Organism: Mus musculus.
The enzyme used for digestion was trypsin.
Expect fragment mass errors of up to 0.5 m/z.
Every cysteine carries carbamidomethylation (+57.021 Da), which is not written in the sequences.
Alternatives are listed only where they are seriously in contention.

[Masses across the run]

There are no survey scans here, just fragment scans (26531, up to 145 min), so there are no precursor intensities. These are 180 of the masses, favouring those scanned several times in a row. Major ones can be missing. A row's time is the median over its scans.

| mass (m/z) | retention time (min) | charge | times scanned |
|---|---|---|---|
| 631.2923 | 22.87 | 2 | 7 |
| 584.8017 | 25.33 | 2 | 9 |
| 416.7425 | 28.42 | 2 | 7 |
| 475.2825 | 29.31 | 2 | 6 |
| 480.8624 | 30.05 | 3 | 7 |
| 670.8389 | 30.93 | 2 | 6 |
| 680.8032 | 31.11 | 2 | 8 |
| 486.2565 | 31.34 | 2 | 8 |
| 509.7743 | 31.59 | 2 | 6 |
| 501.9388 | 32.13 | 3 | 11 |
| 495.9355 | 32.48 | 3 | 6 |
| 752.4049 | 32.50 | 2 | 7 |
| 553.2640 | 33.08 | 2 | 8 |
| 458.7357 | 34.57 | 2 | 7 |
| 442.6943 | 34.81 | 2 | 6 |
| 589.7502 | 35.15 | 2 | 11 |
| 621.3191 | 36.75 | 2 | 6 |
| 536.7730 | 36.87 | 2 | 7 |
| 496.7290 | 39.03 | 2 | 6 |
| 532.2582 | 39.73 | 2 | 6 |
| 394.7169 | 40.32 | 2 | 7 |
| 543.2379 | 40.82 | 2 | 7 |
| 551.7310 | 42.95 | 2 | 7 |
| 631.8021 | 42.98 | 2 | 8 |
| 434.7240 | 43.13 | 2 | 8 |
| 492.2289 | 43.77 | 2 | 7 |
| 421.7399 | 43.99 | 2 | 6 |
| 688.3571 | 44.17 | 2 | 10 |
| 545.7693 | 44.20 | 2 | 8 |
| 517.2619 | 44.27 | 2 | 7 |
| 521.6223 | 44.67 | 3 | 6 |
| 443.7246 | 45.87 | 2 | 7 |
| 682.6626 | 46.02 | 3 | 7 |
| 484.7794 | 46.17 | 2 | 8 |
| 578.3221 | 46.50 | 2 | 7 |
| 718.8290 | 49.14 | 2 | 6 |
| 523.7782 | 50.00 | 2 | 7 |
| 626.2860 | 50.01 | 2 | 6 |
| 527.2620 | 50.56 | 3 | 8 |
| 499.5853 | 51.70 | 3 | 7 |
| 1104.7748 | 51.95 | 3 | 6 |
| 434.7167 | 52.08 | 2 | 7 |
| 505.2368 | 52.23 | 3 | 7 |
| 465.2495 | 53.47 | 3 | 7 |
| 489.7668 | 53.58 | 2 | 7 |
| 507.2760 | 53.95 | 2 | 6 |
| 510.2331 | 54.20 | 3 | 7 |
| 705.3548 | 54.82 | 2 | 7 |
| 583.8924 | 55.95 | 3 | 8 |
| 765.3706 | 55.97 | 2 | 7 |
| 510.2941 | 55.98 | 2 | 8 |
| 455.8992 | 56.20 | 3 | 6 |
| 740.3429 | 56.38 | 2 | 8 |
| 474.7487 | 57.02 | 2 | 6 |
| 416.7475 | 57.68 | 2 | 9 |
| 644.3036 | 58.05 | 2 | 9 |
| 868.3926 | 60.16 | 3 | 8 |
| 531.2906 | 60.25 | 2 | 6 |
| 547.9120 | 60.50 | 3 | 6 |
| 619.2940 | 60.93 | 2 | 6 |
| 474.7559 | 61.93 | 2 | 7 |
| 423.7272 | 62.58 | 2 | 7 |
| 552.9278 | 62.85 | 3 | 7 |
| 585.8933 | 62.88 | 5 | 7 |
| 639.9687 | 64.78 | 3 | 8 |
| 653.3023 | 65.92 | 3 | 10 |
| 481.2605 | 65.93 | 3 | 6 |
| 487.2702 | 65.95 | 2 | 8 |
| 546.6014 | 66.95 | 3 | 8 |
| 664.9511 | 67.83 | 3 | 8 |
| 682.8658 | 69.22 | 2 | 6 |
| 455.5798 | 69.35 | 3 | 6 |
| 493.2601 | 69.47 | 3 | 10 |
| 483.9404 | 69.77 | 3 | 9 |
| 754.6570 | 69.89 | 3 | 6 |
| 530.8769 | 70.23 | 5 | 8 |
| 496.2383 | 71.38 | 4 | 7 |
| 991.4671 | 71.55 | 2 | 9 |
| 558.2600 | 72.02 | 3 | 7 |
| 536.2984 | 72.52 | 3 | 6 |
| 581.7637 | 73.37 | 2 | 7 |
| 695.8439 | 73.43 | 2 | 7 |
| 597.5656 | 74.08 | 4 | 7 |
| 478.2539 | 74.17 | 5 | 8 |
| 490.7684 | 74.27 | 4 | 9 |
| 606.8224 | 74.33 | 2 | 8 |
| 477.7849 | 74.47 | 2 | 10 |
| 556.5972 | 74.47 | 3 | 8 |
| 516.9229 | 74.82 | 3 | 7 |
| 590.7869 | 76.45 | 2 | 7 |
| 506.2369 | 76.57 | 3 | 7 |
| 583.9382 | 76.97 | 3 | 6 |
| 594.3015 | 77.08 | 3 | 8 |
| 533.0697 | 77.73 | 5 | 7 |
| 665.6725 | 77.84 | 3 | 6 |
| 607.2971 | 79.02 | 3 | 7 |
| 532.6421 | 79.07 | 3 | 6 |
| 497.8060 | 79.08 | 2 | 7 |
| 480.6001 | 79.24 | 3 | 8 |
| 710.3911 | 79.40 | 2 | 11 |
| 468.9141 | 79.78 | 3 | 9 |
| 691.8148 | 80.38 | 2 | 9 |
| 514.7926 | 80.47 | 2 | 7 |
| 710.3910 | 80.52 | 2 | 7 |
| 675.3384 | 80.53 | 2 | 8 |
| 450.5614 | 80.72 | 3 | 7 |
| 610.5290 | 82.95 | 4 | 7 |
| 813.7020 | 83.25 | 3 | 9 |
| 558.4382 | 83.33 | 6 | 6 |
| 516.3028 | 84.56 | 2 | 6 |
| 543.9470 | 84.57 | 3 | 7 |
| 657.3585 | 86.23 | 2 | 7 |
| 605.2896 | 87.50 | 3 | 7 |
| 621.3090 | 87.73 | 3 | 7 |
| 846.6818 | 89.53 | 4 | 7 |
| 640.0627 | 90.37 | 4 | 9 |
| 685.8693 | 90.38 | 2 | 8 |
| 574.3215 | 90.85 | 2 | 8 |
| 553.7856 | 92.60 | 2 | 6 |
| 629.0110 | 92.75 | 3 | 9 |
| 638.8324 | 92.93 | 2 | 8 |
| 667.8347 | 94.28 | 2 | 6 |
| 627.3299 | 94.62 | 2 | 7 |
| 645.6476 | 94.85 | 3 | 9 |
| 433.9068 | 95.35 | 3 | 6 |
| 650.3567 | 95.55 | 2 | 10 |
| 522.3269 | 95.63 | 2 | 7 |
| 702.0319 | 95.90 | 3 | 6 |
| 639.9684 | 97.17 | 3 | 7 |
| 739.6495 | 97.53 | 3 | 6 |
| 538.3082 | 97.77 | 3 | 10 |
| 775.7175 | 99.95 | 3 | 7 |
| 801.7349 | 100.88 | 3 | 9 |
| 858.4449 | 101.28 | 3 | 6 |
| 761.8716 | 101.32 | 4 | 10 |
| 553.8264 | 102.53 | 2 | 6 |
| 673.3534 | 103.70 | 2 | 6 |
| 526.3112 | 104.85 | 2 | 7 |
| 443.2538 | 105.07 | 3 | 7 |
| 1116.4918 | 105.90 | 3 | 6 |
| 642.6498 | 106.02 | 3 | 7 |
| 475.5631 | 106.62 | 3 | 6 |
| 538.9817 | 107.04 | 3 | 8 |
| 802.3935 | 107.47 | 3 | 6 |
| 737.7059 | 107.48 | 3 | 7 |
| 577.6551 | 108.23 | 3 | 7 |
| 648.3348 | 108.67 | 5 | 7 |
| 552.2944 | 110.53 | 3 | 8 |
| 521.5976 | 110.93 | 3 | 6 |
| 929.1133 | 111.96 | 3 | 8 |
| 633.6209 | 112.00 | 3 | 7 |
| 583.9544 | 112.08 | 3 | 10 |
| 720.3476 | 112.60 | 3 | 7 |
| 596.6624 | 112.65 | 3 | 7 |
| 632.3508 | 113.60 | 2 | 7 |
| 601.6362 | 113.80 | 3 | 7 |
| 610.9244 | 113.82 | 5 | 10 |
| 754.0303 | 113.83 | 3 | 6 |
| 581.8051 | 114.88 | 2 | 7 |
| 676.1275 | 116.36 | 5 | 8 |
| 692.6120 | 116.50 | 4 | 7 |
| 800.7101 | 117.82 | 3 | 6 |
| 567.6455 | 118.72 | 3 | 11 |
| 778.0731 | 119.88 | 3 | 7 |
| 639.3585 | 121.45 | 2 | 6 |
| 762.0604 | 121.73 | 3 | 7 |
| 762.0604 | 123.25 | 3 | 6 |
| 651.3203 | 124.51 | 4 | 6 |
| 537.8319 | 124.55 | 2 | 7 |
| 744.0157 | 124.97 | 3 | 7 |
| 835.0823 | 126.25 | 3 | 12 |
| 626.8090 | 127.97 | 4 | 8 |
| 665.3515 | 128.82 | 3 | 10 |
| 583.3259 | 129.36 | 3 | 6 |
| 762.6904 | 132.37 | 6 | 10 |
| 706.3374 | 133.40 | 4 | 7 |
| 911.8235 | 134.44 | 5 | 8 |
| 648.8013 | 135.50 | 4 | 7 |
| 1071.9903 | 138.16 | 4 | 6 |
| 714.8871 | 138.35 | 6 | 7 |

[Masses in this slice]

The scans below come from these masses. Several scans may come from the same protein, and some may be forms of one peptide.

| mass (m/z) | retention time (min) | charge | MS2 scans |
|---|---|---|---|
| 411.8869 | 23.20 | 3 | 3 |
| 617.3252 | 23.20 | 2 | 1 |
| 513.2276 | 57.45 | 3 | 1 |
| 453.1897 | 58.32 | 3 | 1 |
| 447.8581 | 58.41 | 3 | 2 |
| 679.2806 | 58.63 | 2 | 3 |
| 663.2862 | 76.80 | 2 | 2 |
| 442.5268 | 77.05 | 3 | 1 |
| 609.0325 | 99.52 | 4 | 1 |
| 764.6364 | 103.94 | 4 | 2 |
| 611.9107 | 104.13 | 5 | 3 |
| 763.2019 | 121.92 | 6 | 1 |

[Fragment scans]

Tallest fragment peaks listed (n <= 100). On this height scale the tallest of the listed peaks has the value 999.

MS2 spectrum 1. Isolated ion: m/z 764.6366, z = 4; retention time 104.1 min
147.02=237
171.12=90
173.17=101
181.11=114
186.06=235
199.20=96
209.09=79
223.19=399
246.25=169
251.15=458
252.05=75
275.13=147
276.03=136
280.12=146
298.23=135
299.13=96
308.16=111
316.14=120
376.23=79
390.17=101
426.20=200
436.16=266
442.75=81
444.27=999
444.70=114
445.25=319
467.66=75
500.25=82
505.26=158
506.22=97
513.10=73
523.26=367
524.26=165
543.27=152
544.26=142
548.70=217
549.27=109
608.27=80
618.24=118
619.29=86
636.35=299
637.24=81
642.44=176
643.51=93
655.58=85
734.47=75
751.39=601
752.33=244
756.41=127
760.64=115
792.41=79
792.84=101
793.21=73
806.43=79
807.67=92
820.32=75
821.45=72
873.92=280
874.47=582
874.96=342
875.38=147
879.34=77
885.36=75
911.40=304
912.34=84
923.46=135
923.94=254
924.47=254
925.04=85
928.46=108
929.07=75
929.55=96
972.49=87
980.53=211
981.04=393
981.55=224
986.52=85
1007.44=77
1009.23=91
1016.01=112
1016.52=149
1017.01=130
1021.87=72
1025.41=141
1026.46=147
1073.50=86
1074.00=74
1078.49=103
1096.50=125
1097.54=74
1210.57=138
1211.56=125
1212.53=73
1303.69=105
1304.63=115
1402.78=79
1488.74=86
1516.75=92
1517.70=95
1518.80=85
Peaks accounted for:
y1 +K 147.02
y2 +V 246.25
y4 +PT 444.27
y5 +V 543.27
y6 +V 642.44
y8(2+) +NK 442.75
y13(2+) 792.41
y14(2+) +Y 873.92
y15(2+) +V 923.46
y16(2+) +N 980.53
y17(2+) +A 1016.52
y20(3+) +DCN 807.67
b2 +HL 251.15
b3 +G 308.16
b4 +Q 436.16
b5 +S 523.26
b6 +L 636.35
b7 +D 751.39
b7(2+) 376.23
b8 +C 911.40
b9 +N 1025.41
b9(2+) 513.10
b10 +A 1096.50
b10(2+) 548.70
b12(2+) +NV 655.58
b16(2+) 929.07
b17(2+) +W 1021.87
b5-H2O 505.26
b7-NH3 734.47
b9-H2O 1007.44
b10-H2O 1078.49
a2 223.19
a3 280.12
b11 or y20(2+) 1210.57
b5 isotope 524.26
b6 isotope 637.24
y6 isotope 643.51
b7 isotope 752.33
b8 isotope 912.34
b10 isotope 1097.54
Interpretation: HLGQSLDCNANVYMRPWENKVVPTVK, 99%

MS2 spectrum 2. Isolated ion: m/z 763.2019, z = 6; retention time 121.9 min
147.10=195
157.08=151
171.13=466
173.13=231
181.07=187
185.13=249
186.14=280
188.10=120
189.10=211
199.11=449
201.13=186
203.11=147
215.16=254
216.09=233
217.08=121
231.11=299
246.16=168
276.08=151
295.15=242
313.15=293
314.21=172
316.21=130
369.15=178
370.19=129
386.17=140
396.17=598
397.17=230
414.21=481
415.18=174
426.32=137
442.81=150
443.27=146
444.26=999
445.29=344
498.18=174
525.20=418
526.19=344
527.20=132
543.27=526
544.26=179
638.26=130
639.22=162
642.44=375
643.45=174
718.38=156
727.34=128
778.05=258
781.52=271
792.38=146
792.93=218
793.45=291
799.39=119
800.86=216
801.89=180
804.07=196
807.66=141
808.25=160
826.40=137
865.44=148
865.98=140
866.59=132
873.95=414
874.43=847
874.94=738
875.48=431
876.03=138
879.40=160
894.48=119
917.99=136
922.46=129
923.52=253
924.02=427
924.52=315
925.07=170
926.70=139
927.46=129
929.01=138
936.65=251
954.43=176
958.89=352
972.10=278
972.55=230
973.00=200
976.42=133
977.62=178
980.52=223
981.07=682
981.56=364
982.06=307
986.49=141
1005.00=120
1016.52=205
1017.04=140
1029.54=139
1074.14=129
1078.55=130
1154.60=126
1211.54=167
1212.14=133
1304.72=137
Against scan 1, the neutral mass is about 1518.65 Da heavier. Shared peaks include that scan's y1, y2, y4, y5 and y6.
Peaks accounted for:
y1 +K 147.10
y2 +V 246.16
y4 +PT 444.26
y5 +V 543.27
y6 +V 642.44
b2-H2O 199.11
b4-H2O 414.21
a2 189.10
b8 or y22(3+) 874.43
b4-H2O isotope 415.18
y4 isotope 445.29
y5 isotope 544.26
y6 isotope 643.45
Interpretation: ESNTELAEDCEIKHLGQSLDCNANVYMRPWENKVVPTVK, 90%

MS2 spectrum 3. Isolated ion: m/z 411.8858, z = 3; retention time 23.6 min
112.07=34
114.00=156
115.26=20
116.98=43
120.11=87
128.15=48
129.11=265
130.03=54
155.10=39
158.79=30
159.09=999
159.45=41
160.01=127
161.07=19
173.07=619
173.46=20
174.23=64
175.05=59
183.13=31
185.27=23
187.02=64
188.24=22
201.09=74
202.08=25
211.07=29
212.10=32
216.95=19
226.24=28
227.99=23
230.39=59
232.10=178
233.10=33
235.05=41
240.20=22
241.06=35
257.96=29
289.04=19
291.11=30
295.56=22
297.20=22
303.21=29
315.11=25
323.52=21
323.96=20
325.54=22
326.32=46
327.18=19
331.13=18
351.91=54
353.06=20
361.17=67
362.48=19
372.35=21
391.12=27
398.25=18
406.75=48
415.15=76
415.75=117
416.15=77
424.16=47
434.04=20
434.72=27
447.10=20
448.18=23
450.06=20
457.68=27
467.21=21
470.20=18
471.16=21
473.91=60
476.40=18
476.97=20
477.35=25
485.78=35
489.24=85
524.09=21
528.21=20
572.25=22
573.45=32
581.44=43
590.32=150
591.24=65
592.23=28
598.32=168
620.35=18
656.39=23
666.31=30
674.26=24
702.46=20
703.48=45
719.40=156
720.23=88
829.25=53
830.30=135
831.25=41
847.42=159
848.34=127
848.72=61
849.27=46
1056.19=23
Peaks accounted for:
y2 +GR 232.10
y3 +E 361.17
y4 +K 489.24
y5 +T 590.32
y6 +E 719.40
y7 +Q 847.42
y7(2+) 424.16
b2 +SV 187.02
y7-NH3 830.30
a2 159.09
y5 isotope 591.24
y6 isotope 720.23
y7-NH3 isotope 831.25
Interpretation: SVTVQETKEGR, 99%

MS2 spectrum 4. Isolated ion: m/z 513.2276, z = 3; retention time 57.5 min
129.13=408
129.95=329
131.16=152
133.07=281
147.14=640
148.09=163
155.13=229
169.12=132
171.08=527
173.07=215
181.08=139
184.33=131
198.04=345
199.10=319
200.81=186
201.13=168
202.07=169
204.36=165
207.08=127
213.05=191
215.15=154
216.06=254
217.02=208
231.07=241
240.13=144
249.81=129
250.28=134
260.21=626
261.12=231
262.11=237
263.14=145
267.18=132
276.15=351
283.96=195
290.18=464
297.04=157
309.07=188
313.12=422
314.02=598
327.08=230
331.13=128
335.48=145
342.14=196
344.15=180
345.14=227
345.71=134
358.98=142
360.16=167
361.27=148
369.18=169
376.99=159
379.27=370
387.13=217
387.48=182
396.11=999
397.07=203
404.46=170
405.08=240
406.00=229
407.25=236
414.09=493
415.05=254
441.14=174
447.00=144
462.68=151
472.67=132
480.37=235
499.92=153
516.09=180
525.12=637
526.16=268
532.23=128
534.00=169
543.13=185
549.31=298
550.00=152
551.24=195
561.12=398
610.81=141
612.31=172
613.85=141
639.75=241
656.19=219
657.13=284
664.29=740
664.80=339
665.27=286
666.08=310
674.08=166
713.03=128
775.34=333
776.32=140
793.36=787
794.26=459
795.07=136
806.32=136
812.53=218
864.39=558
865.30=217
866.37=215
Peaks accounted for:
y1 +K 147.14
y2 +I 260.21
y4 +CE 549.31
y5 +D 664.29
y6 +E 793.36
y7 +A 864.39
b3 +ESN 331.13
b5 +TE 561.12
b11(2+) 639.75
y1-H2O 129.13
y4-NH3 532.23
b3-H2O 313.12
y6 isotope 794.26
y7 isotope 865.30
Interpretation: ESNTELAEDCEIK, 99%

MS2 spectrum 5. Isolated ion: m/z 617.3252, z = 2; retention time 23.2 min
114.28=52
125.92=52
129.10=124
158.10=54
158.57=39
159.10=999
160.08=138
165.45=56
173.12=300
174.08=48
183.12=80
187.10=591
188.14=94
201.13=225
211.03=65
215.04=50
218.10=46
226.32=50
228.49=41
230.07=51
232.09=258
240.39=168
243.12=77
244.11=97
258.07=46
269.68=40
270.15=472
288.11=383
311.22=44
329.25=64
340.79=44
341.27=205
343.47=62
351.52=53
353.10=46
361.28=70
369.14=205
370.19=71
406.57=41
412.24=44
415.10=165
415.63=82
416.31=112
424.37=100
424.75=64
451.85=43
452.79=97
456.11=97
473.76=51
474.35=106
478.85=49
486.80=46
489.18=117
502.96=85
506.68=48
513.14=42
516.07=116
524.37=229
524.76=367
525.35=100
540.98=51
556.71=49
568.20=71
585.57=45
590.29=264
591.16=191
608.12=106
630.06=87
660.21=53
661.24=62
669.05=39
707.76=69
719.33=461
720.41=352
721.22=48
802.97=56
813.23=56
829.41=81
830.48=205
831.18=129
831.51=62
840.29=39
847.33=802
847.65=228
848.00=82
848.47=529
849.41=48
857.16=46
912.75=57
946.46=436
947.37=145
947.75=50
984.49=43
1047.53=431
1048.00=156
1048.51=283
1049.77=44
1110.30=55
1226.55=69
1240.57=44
Same neutral mass as scan 3, in a different charge state and at about the same time. Shared peaks include scan 3's b2, y2, y3, y4, y5, y6, y7 and y7(2+).
Peaks accounted for:
y2 +GR 232.09
y3 +E 361.28
y4 +K 489.18
y5 +T 590.29
y6 +E 719.33
y7 +Q 847.33
y7(2+) 424.37
y8 +V 946.46
y8(2+) 473.76
y9 +T 1047.53
y9(2+) 524.76
b2 +SV 187.10
b3 +T 288.11
y1-NH3 158.10
y2-NH3 215.04
y7-H2O 829.41
b3-H2O 270.15
b4-H2O 369.14
b9-H2O 984.49
a2 159.10
parent-H2O(2+) 608.12
y8 isotope 947.37
Interpretation: SVTVQETKEGR, 99%

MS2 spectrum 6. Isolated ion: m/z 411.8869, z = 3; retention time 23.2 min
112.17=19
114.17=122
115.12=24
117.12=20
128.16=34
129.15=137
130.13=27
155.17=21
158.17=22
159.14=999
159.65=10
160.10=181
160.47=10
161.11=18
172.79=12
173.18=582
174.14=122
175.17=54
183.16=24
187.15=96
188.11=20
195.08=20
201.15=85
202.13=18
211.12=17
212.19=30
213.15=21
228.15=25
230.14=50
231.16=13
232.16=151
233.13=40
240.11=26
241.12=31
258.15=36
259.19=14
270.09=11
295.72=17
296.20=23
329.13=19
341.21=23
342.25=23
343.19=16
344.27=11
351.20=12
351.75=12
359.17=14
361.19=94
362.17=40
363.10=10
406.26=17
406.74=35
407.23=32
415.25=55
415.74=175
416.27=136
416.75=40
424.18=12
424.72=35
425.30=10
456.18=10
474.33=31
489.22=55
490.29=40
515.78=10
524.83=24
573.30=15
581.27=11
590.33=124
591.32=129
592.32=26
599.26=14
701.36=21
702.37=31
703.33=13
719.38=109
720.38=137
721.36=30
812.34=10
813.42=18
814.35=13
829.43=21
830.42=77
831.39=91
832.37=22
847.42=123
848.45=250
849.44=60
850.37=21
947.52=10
Same neutral mass as scan 5, at another charge and at about the same time. Recurring here: that scan's b2, y2, y3, y4, y5, y6 and y7.
Peaks accounted for:
y2 +GR 232.16
y3 +E 361.19
y4 +K 489.22
y5 +T 590.33
y6 +E 719.38
y7 +Q 847.42
b2 +SV 187.15
b5(2+) +TVQ 258.15
y6-H2O 701.36
y6-NH3 702.37
y7-H2O 829.43
y7-NH3 830.42
a2 159.14
y6-NH3 isotope 703.33
Interpretation: SVTVQETKEGR, 99%

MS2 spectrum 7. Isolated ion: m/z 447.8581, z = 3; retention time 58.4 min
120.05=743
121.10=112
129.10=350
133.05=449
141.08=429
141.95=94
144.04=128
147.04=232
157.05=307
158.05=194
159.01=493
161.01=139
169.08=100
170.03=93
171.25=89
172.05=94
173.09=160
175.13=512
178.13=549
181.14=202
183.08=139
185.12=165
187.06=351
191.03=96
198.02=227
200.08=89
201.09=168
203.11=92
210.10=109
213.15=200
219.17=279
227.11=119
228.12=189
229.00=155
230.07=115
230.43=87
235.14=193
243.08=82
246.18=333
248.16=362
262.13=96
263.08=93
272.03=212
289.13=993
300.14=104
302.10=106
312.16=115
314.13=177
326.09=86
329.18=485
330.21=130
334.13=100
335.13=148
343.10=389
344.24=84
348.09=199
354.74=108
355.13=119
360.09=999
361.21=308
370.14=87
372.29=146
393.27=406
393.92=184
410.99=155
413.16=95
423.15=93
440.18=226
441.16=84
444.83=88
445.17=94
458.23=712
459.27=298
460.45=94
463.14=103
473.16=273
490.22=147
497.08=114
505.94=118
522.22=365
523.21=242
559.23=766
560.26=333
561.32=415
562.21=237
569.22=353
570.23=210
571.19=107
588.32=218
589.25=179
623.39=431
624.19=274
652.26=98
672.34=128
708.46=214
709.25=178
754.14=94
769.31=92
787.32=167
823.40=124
Peaks accounted for:
y1 +R 175.13
y2 +A 246.18
y3 +M[Oxidation] 393.27
y4 +E 522.22
y5 +T 623.39
y5(2+) 312.16
b2 +CQ 289.13
b4 +AL 473.16
b5 +D 588.32
b3-NH3 343.10
a1 133.05
b3 or b6(2+) 360.09
Interpretation: CQALDMTEM[Oxidation]AR, 99%

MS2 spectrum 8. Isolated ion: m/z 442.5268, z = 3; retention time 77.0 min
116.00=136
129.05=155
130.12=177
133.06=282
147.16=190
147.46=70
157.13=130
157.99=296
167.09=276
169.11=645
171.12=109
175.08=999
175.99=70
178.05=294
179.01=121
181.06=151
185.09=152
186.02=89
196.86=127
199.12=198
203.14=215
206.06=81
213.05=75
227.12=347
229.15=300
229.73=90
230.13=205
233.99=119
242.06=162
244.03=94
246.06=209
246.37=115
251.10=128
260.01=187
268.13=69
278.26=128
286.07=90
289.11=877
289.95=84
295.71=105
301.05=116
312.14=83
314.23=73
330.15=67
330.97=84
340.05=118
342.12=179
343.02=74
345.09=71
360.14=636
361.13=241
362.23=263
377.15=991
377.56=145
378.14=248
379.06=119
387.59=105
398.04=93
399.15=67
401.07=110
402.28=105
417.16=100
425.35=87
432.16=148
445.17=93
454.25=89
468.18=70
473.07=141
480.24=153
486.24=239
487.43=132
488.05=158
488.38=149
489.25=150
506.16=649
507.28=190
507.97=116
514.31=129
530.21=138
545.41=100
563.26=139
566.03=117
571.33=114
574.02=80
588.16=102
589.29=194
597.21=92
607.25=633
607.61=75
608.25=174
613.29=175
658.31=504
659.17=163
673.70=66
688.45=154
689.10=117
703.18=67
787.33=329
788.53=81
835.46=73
Relative to scan 7, the neutral mass is about 15.99 Da lighter. The peaks in common include that scan's b2, b5, y1 and y2. Moved by the same mass: scan 7's y3 to 377.15, y4 to 506.16, y5 to 607.25.
Peaks accounted for:
y1 +R 175.08
y2 +A 246.06
y3 +M 377.15
y4 +E 506.16
y5 +T 607.25
b2 +CQ 289.11
b5 +ALD 588.16
b3-H2O 342.12
b3 or b6(2+) 360.14
y4 isotope 507.28
Interpretation: CQALDMTEMAR, 99%

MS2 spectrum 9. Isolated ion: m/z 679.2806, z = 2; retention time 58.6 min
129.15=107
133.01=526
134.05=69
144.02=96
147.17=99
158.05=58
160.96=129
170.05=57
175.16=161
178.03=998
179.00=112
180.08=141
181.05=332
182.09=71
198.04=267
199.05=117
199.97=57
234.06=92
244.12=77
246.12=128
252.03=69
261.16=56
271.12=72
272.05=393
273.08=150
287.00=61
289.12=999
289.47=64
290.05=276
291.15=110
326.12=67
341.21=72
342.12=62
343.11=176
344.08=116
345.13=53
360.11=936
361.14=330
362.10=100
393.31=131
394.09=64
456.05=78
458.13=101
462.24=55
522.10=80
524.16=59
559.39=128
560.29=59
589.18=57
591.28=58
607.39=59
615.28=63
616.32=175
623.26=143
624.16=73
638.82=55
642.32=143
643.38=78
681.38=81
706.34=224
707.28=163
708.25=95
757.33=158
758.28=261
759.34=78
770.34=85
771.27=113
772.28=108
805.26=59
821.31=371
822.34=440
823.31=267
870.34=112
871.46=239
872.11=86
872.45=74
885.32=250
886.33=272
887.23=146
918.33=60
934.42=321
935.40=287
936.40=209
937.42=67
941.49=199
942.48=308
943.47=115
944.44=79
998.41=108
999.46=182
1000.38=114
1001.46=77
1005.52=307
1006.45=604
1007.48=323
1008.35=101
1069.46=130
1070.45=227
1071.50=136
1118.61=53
Against scan 7, this peptide measures about 15.99 Da heavier. Shared peaks include that scan's b2, y1, y2, y3, y4 and y5.
Peaks accounted for:
y1 +R 175.16
y2 +A 246.12
y3 +M[Oxidation] 393.31
y4 +E 522.10
y5 +T 623.26
y6 +M[Oxidation] 770.34
y7 +D 885.32
y8 +L 998.41
y9 +A 1069.46
b2 +CQ 289.12
b3 +A 360.11
y1-NH3 158.05
b2-H2O 271.12
b2-NH3 272.05
b3-NH3 343.11
b4-NH3 456.05
a1 133.01
a2 261.16
b3 isotope 361.14
y5 isotope 624.16
Interpretation: CQALDM[Oxidation]TEM[Oxidation]AR, 99%

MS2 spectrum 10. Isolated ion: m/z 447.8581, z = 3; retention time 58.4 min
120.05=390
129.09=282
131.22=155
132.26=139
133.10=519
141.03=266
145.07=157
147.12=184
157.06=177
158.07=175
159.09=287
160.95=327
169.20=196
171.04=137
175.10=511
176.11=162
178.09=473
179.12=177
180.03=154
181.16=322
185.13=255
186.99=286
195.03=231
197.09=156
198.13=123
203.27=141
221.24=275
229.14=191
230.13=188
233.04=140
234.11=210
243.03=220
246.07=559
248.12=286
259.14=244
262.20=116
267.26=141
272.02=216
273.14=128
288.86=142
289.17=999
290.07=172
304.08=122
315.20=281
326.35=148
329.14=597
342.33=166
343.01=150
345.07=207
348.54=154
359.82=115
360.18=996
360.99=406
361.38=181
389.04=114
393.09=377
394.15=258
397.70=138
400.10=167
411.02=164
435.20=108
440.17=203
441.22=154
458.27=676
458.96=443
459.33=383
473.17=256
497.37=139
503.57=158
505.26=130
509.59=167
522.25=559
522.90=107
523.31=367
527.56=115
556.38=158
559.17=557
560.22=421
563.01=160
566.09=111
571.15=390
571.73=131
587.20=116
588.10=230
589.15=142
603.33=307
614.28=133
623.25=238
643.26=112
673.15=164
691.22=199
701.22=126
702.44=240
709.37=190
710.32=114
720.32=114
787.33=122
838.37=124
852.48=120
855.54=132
The same precursor as scan 7 and at about the same time. Shared peaks include scan 7's b2, b4, b5, y1, y2, y3, y4 and y5.
Peaks accounted for:
y1 +R 175.10
y2 +A 246.07
y3 +M[Oxidation] 393.09
y4 +E 522.25
y5 +T 623.25
y7(2+) +DM 435.20
b2 +CQ 289.17
b4 +AL 473.17
b5 +D 588.10
a1 133.10
b3 or b6(2+) 360.18
Interpretation: CQALDMTEM[Oxidation]AR, 99%

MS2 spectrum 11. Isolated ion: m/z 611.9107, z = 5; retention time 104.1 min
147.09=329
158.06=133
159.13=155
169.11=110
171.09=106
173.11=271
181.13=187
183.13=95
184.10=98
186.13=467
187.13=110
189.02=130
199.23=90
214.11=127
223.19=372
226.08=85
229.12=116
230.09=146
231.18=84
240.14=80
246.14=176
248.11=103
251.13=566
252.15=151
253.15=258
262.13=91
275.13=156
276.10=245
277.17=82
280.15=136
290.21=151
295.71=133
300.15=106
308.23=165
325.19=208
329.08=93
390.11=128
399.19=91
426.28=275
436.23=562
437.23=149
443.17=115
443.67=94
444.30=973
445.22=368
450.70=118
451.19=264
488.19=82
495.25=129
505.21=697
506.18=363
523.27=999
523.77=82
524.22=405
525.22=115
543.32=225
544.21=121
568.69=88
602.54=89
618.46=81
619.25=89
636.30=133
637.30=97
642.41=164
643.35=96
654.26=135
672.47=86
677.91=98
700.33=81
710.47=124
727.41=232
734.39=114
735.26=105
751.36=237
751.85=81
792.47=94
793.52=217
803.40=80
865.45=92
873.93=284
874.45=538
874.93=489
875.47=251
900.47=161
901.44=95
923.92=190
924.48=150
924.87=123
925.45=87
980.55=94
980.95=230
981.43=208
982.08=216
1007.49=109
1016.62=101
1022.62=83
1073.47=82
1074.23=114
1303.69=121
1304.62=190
Same neutral mass as scan 1, at another charge and at about the same time. Shared peaks include scan 1's y1, y2, y4, y5, y6, y13(2+), y14(2+) and y16(2+).
Peaks accounted for:
y1 +K 147.09
y2 +V 246.14
y4 +PT 444.30
y5 +V 543.32
y6 +V 642.41
y13(2+) 792.47
y14(2+) +Y 873.93
y16(2+) +NV 980.55
b2 +HL 251.13
b3 +G 308.23
b4 +Q 436.23
b5 +S 523.27
b5(2+) 262.13
b6 +L 636.30
b7 +D 751.36
y2-NH3 229.12
y4-H2O 426.28
b5-H2O 505.21
a2 223.19
a3 280.15
a5 495.25
imm(W) 159.13
b4 isotope 437.23
y4 isotope 445.22
Interpretation: HLGQSLDCNANVYMRPWENKVVPTVK, 99%

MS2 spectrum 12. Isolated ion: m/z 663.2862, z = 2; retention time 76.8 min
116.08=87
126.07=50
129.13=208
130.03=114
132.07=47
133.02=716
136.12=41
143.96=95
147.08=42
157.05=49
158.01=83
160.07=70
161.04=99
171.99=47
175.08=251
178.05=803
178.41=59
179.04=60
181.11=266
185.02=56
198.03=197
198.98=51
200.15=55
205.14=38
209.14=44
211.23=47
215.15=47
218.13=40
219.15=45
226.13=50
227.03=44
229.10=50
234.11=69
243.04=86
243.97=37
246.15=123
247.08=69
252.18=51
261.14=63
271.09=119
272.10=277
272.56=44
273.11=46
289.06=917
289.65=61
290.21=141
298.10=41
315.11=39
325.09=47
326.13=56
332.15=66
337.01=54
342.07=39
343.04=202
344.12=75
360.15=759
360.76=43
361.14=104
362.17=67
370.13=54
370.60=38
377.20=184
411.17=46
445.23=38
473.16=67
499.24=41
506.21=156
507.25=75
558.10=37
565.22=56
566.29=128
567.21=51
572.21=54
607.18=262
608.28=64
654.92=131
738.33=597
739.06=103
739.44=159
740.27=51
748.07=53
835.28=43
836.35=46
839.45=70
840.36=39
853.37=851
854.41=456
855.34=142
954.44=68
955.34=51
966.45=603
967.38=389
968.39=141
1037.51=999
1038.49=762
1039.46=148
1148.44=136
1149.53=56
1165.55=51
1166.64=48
The same neutral mass as scan 8, at another charge and at about the same time. The peaks in common include that scan's b2, y1, y2, y3, y4 and y5.
Peaks accounted for:
y1 +R 175.08
y2 +A 246.15
y3 +M 377.20
y4 +E 506.21
y5 +T 607.18
y6 +M 738.33
y7 +D 853.37
y8 +L 966.45
y9 +A 1037.51
y10 +Q 1165.55
b2 +CQ 289.06
b3 +A 360.15
b4 +L 473.16
y1-NH3 158.01
y2-NH3 229.10
y7-H2O 835.28
y7-NH3 836.35
y10-NH3 1148.44
b2-H2O 271.09
b2-NH3 272.10
b3-H2O 342.07
b3-NH3 343.04
a1 133.02
a2 261.14
a3 332.15
a4 445.23
y5 isotope 608.28
y7 isotope 854.41
y8 isotope 967.38
y9 isotope 1038.49
y10-NH3 isotope 1149.53
Interpretation: CQALDMTEMAR, 99%

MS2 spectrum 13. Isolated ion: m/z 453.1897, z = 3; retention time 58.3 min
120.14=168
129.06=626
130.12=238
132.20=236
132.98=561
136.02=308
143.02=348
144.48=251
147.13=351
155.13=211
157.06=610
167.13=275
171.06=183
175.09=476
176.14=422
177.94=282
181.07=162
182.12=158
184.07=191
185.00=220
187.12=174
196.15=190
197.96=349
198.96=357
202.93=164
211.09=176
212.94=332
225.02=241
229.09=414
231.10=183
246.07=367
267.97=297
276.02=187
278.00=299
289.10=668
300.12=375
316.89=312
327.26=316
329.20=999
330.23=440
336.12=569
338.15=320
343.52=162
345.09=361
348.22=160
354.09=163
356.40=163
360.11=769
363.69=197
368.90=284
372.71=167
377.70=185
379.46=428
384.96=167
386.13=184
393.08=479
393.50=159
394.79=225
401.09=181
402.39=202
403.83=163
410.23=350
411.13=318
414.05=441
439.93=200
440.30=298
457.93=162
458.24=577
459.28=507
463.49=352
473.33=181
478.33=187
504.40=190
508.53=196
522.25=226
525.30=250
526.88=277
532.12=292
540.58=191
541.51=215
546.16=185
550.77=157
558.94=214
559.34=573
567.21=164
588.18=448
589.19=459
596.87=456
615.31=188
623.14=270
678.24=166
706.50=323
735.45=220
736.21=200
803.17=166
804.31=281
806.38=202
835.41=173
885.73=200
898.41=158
The same neutral mass as scan 9, at another charge and at about the same time. Recurring here: that scan's b2, b3, y1, y2, y3 and y4.
Peaks accounted for:
y1 +R 175.09
y2 +A 246.07
y3 +M[Oxidation] 393.08
y4 +E 522.25
b2 +CQ 289.10
b3 +A 360.11
b5 +LD 588.18
y1-H2O 157.06
a1 132.98
Interpretation: CQALDM[Oxidation]TEM[Oxidation]AR, 99%

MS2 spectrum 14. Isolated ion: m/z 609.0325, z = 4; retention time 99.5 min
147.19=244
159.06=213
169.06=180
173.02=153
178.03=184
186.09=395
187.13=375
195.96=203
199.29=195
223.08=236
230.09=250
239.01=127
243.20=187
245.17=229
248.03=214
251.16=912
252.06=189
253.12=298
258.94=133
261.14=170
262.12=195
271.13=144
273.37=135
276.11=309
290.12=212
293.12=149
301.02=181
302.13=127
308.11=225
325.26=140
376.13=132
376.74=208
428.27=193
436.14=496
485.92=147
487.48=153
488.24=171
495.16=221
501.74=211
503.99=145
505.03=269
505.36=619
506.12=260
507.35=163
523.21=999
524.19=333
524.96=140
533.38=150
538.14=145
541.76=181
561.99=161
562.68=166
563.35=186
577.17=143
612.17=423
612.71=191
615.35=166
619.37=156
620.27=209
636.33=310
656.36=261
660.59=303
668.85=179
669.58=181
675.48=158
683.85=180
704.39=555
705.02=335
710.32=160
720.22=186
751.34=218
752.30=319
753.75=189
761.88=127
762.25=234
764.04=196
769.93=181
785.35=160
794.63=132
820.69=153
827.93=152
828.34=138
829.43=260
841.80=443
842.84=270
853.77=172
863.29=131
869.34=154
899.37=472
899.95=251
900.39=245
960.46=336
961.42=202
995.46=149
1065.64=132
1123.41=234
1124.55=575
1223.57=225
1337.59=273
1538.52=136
Peaks accounted for:
y1 +K 147.19
y2 +N[Deamidated] 262.12
y4 +WE 577.17
y7 +MRP 961.42
y8 +Y 1124.55
y9 +V 1223.57
y9(2+) 612.17
y10 +N 1337.59
y10(2+) 669.58
y11(2+) +A 705.02
y12(2+) +N 761.88
y13(2+) +C 841.80
y14(2+) +D 899.37
b2 +HL 251.16
b3 +G 308.11
b4 +Q 436.14
b5 +S 523.21
b6 +L 636.33
b7 +D 751.34
b7(2+) 376.13
b3-H2O 290.12
a2 223.08
imm(W) 159.06
b5 isotope 524.19
Interpretation: HLGQSLDCNANVYMRPWEN[Deamidated]K, 40%; or HLGQSLDCN[Deamidated]ANVYMRPWENK, 25%; or HLGQSLDCNAN[Deamidated]VYMRPWENK, 10%
Localization is not certain.

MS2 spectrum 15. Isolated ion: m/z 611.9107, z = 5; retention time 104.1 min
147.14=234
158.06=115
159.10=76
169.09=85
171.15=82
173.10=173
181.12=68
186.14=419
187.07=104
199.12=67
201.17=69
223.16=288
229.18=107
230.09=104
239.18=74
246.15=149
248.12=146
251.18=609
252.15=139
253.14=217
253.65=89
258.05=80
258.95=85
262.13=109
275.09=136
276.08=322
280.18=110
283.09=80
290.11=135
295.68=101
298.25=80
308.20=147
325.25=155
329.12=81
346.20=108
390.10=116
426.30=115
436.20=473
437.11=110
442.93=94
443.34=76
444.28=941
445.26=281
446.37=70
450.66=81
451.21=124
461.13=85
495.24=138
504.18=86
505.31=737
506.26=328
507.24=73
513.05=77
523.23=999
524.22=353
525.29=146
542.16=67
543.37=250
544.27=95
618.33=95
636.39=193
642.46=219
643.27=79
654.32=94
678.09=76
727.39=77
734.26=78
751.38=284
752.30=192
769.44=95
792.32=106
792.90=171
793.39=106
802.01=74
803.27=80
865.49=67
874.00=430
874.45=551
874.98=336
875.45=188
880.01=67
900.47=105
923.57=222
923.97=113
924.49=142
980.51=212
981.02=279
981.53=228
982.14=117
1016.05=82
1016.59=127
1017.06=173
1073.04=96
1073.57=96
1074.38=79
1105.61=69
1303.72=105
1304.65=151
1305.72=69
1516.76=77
The same precursor as scan 11 and at about the same time. Recurring here: scan 11's y1, y2, y4, y5, y6, y13(2+), y14(2+) and y16(2+).
Peaks accounted for:
y1 +K 147.14
y2 +V 246.15
y4 +PT 444.28
y5 +V 543.37
y6 +V 642.46
y8(2+) +NK 442.93
y13(2+) 792.32
y14(2+) +Y 874.00
y15(2+) +V 923.57
y16(2+) +N 981.02
y16(3+) 654.32
y17(2+) +A 1016.05
y18(2+) +N 1073.04
b2 +HL 251.18
b3 +G 308.20
b4 +Q 436.20
b5 +S 523.23
b5(2+) 262.13
b6 +L 636.39
b7 +D 751.38
y2-NH3 229.18
y4-H2O 426.30
b5-H2O 505.31
b6-H2O 618.33
a2 223.16
a3 280.18
b4 isotope 437.11
y4 isotope 445.26
b5-H2O isotope 506.26
b5 isotope 524.22
y5 isotope 544.27
y6 isotope 643.27
Interpretation: HLGQSLDCNANVYMRPWENKVVPTVK, 99%

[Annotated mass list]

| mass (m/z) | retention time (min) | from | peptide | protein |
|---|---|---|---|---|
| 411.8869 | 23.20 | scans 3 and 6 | SVTVQETKEGR | Kng1 |
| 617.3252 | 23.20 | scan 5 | SVTVQETKEGR | Kng1 |
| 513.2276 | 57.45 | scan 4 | ESNTELAEDCEIK | Kng1 |
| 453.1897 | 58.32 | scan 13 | CQALDM[Oxidation]TEM[Oxidation]AR | Kng1 |
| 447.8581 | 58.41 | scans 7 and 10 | CQALDMTEM[Oxidation]AR | Kng1 |
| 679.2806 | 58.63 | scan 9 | CQALDM[Oxidation]TEM[Oxidation]AR | Kng1 |
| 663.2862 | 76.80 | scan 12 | CQALDMTEMAR | Kng1 |
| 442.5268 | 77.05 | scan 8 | CQALDMTEMAR | Kng1 |
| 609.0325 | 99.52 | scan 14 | HLGQSLDCNANVYMRPWEN[Deamidated]K (only a guess) | Kng1, if the peptide is right |
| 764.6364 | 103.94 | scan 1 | HLGQSLDCNANVYMRPWENKVVPTVK | Kng1 |
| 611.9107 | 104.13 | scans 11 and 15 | HLGQSLDCNANVYMRPWENKVVPTVK | Kng1 |
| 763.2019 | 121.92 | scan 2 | ESNTELAEDCEIKHLGQSLDCNANVYMRPWENKVVPTVK | Kng1 |

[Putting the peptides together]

- Scans 1, 2, 3, 4, 5, 6, 7, 8, 9, 10, 11, 12, 13 and 15: 5 peptides of Kininogen-1 (Kng1, O08677). These scans cover residues 330-379 and 389-399 of its 661 residues. Scan 14 may belong here too.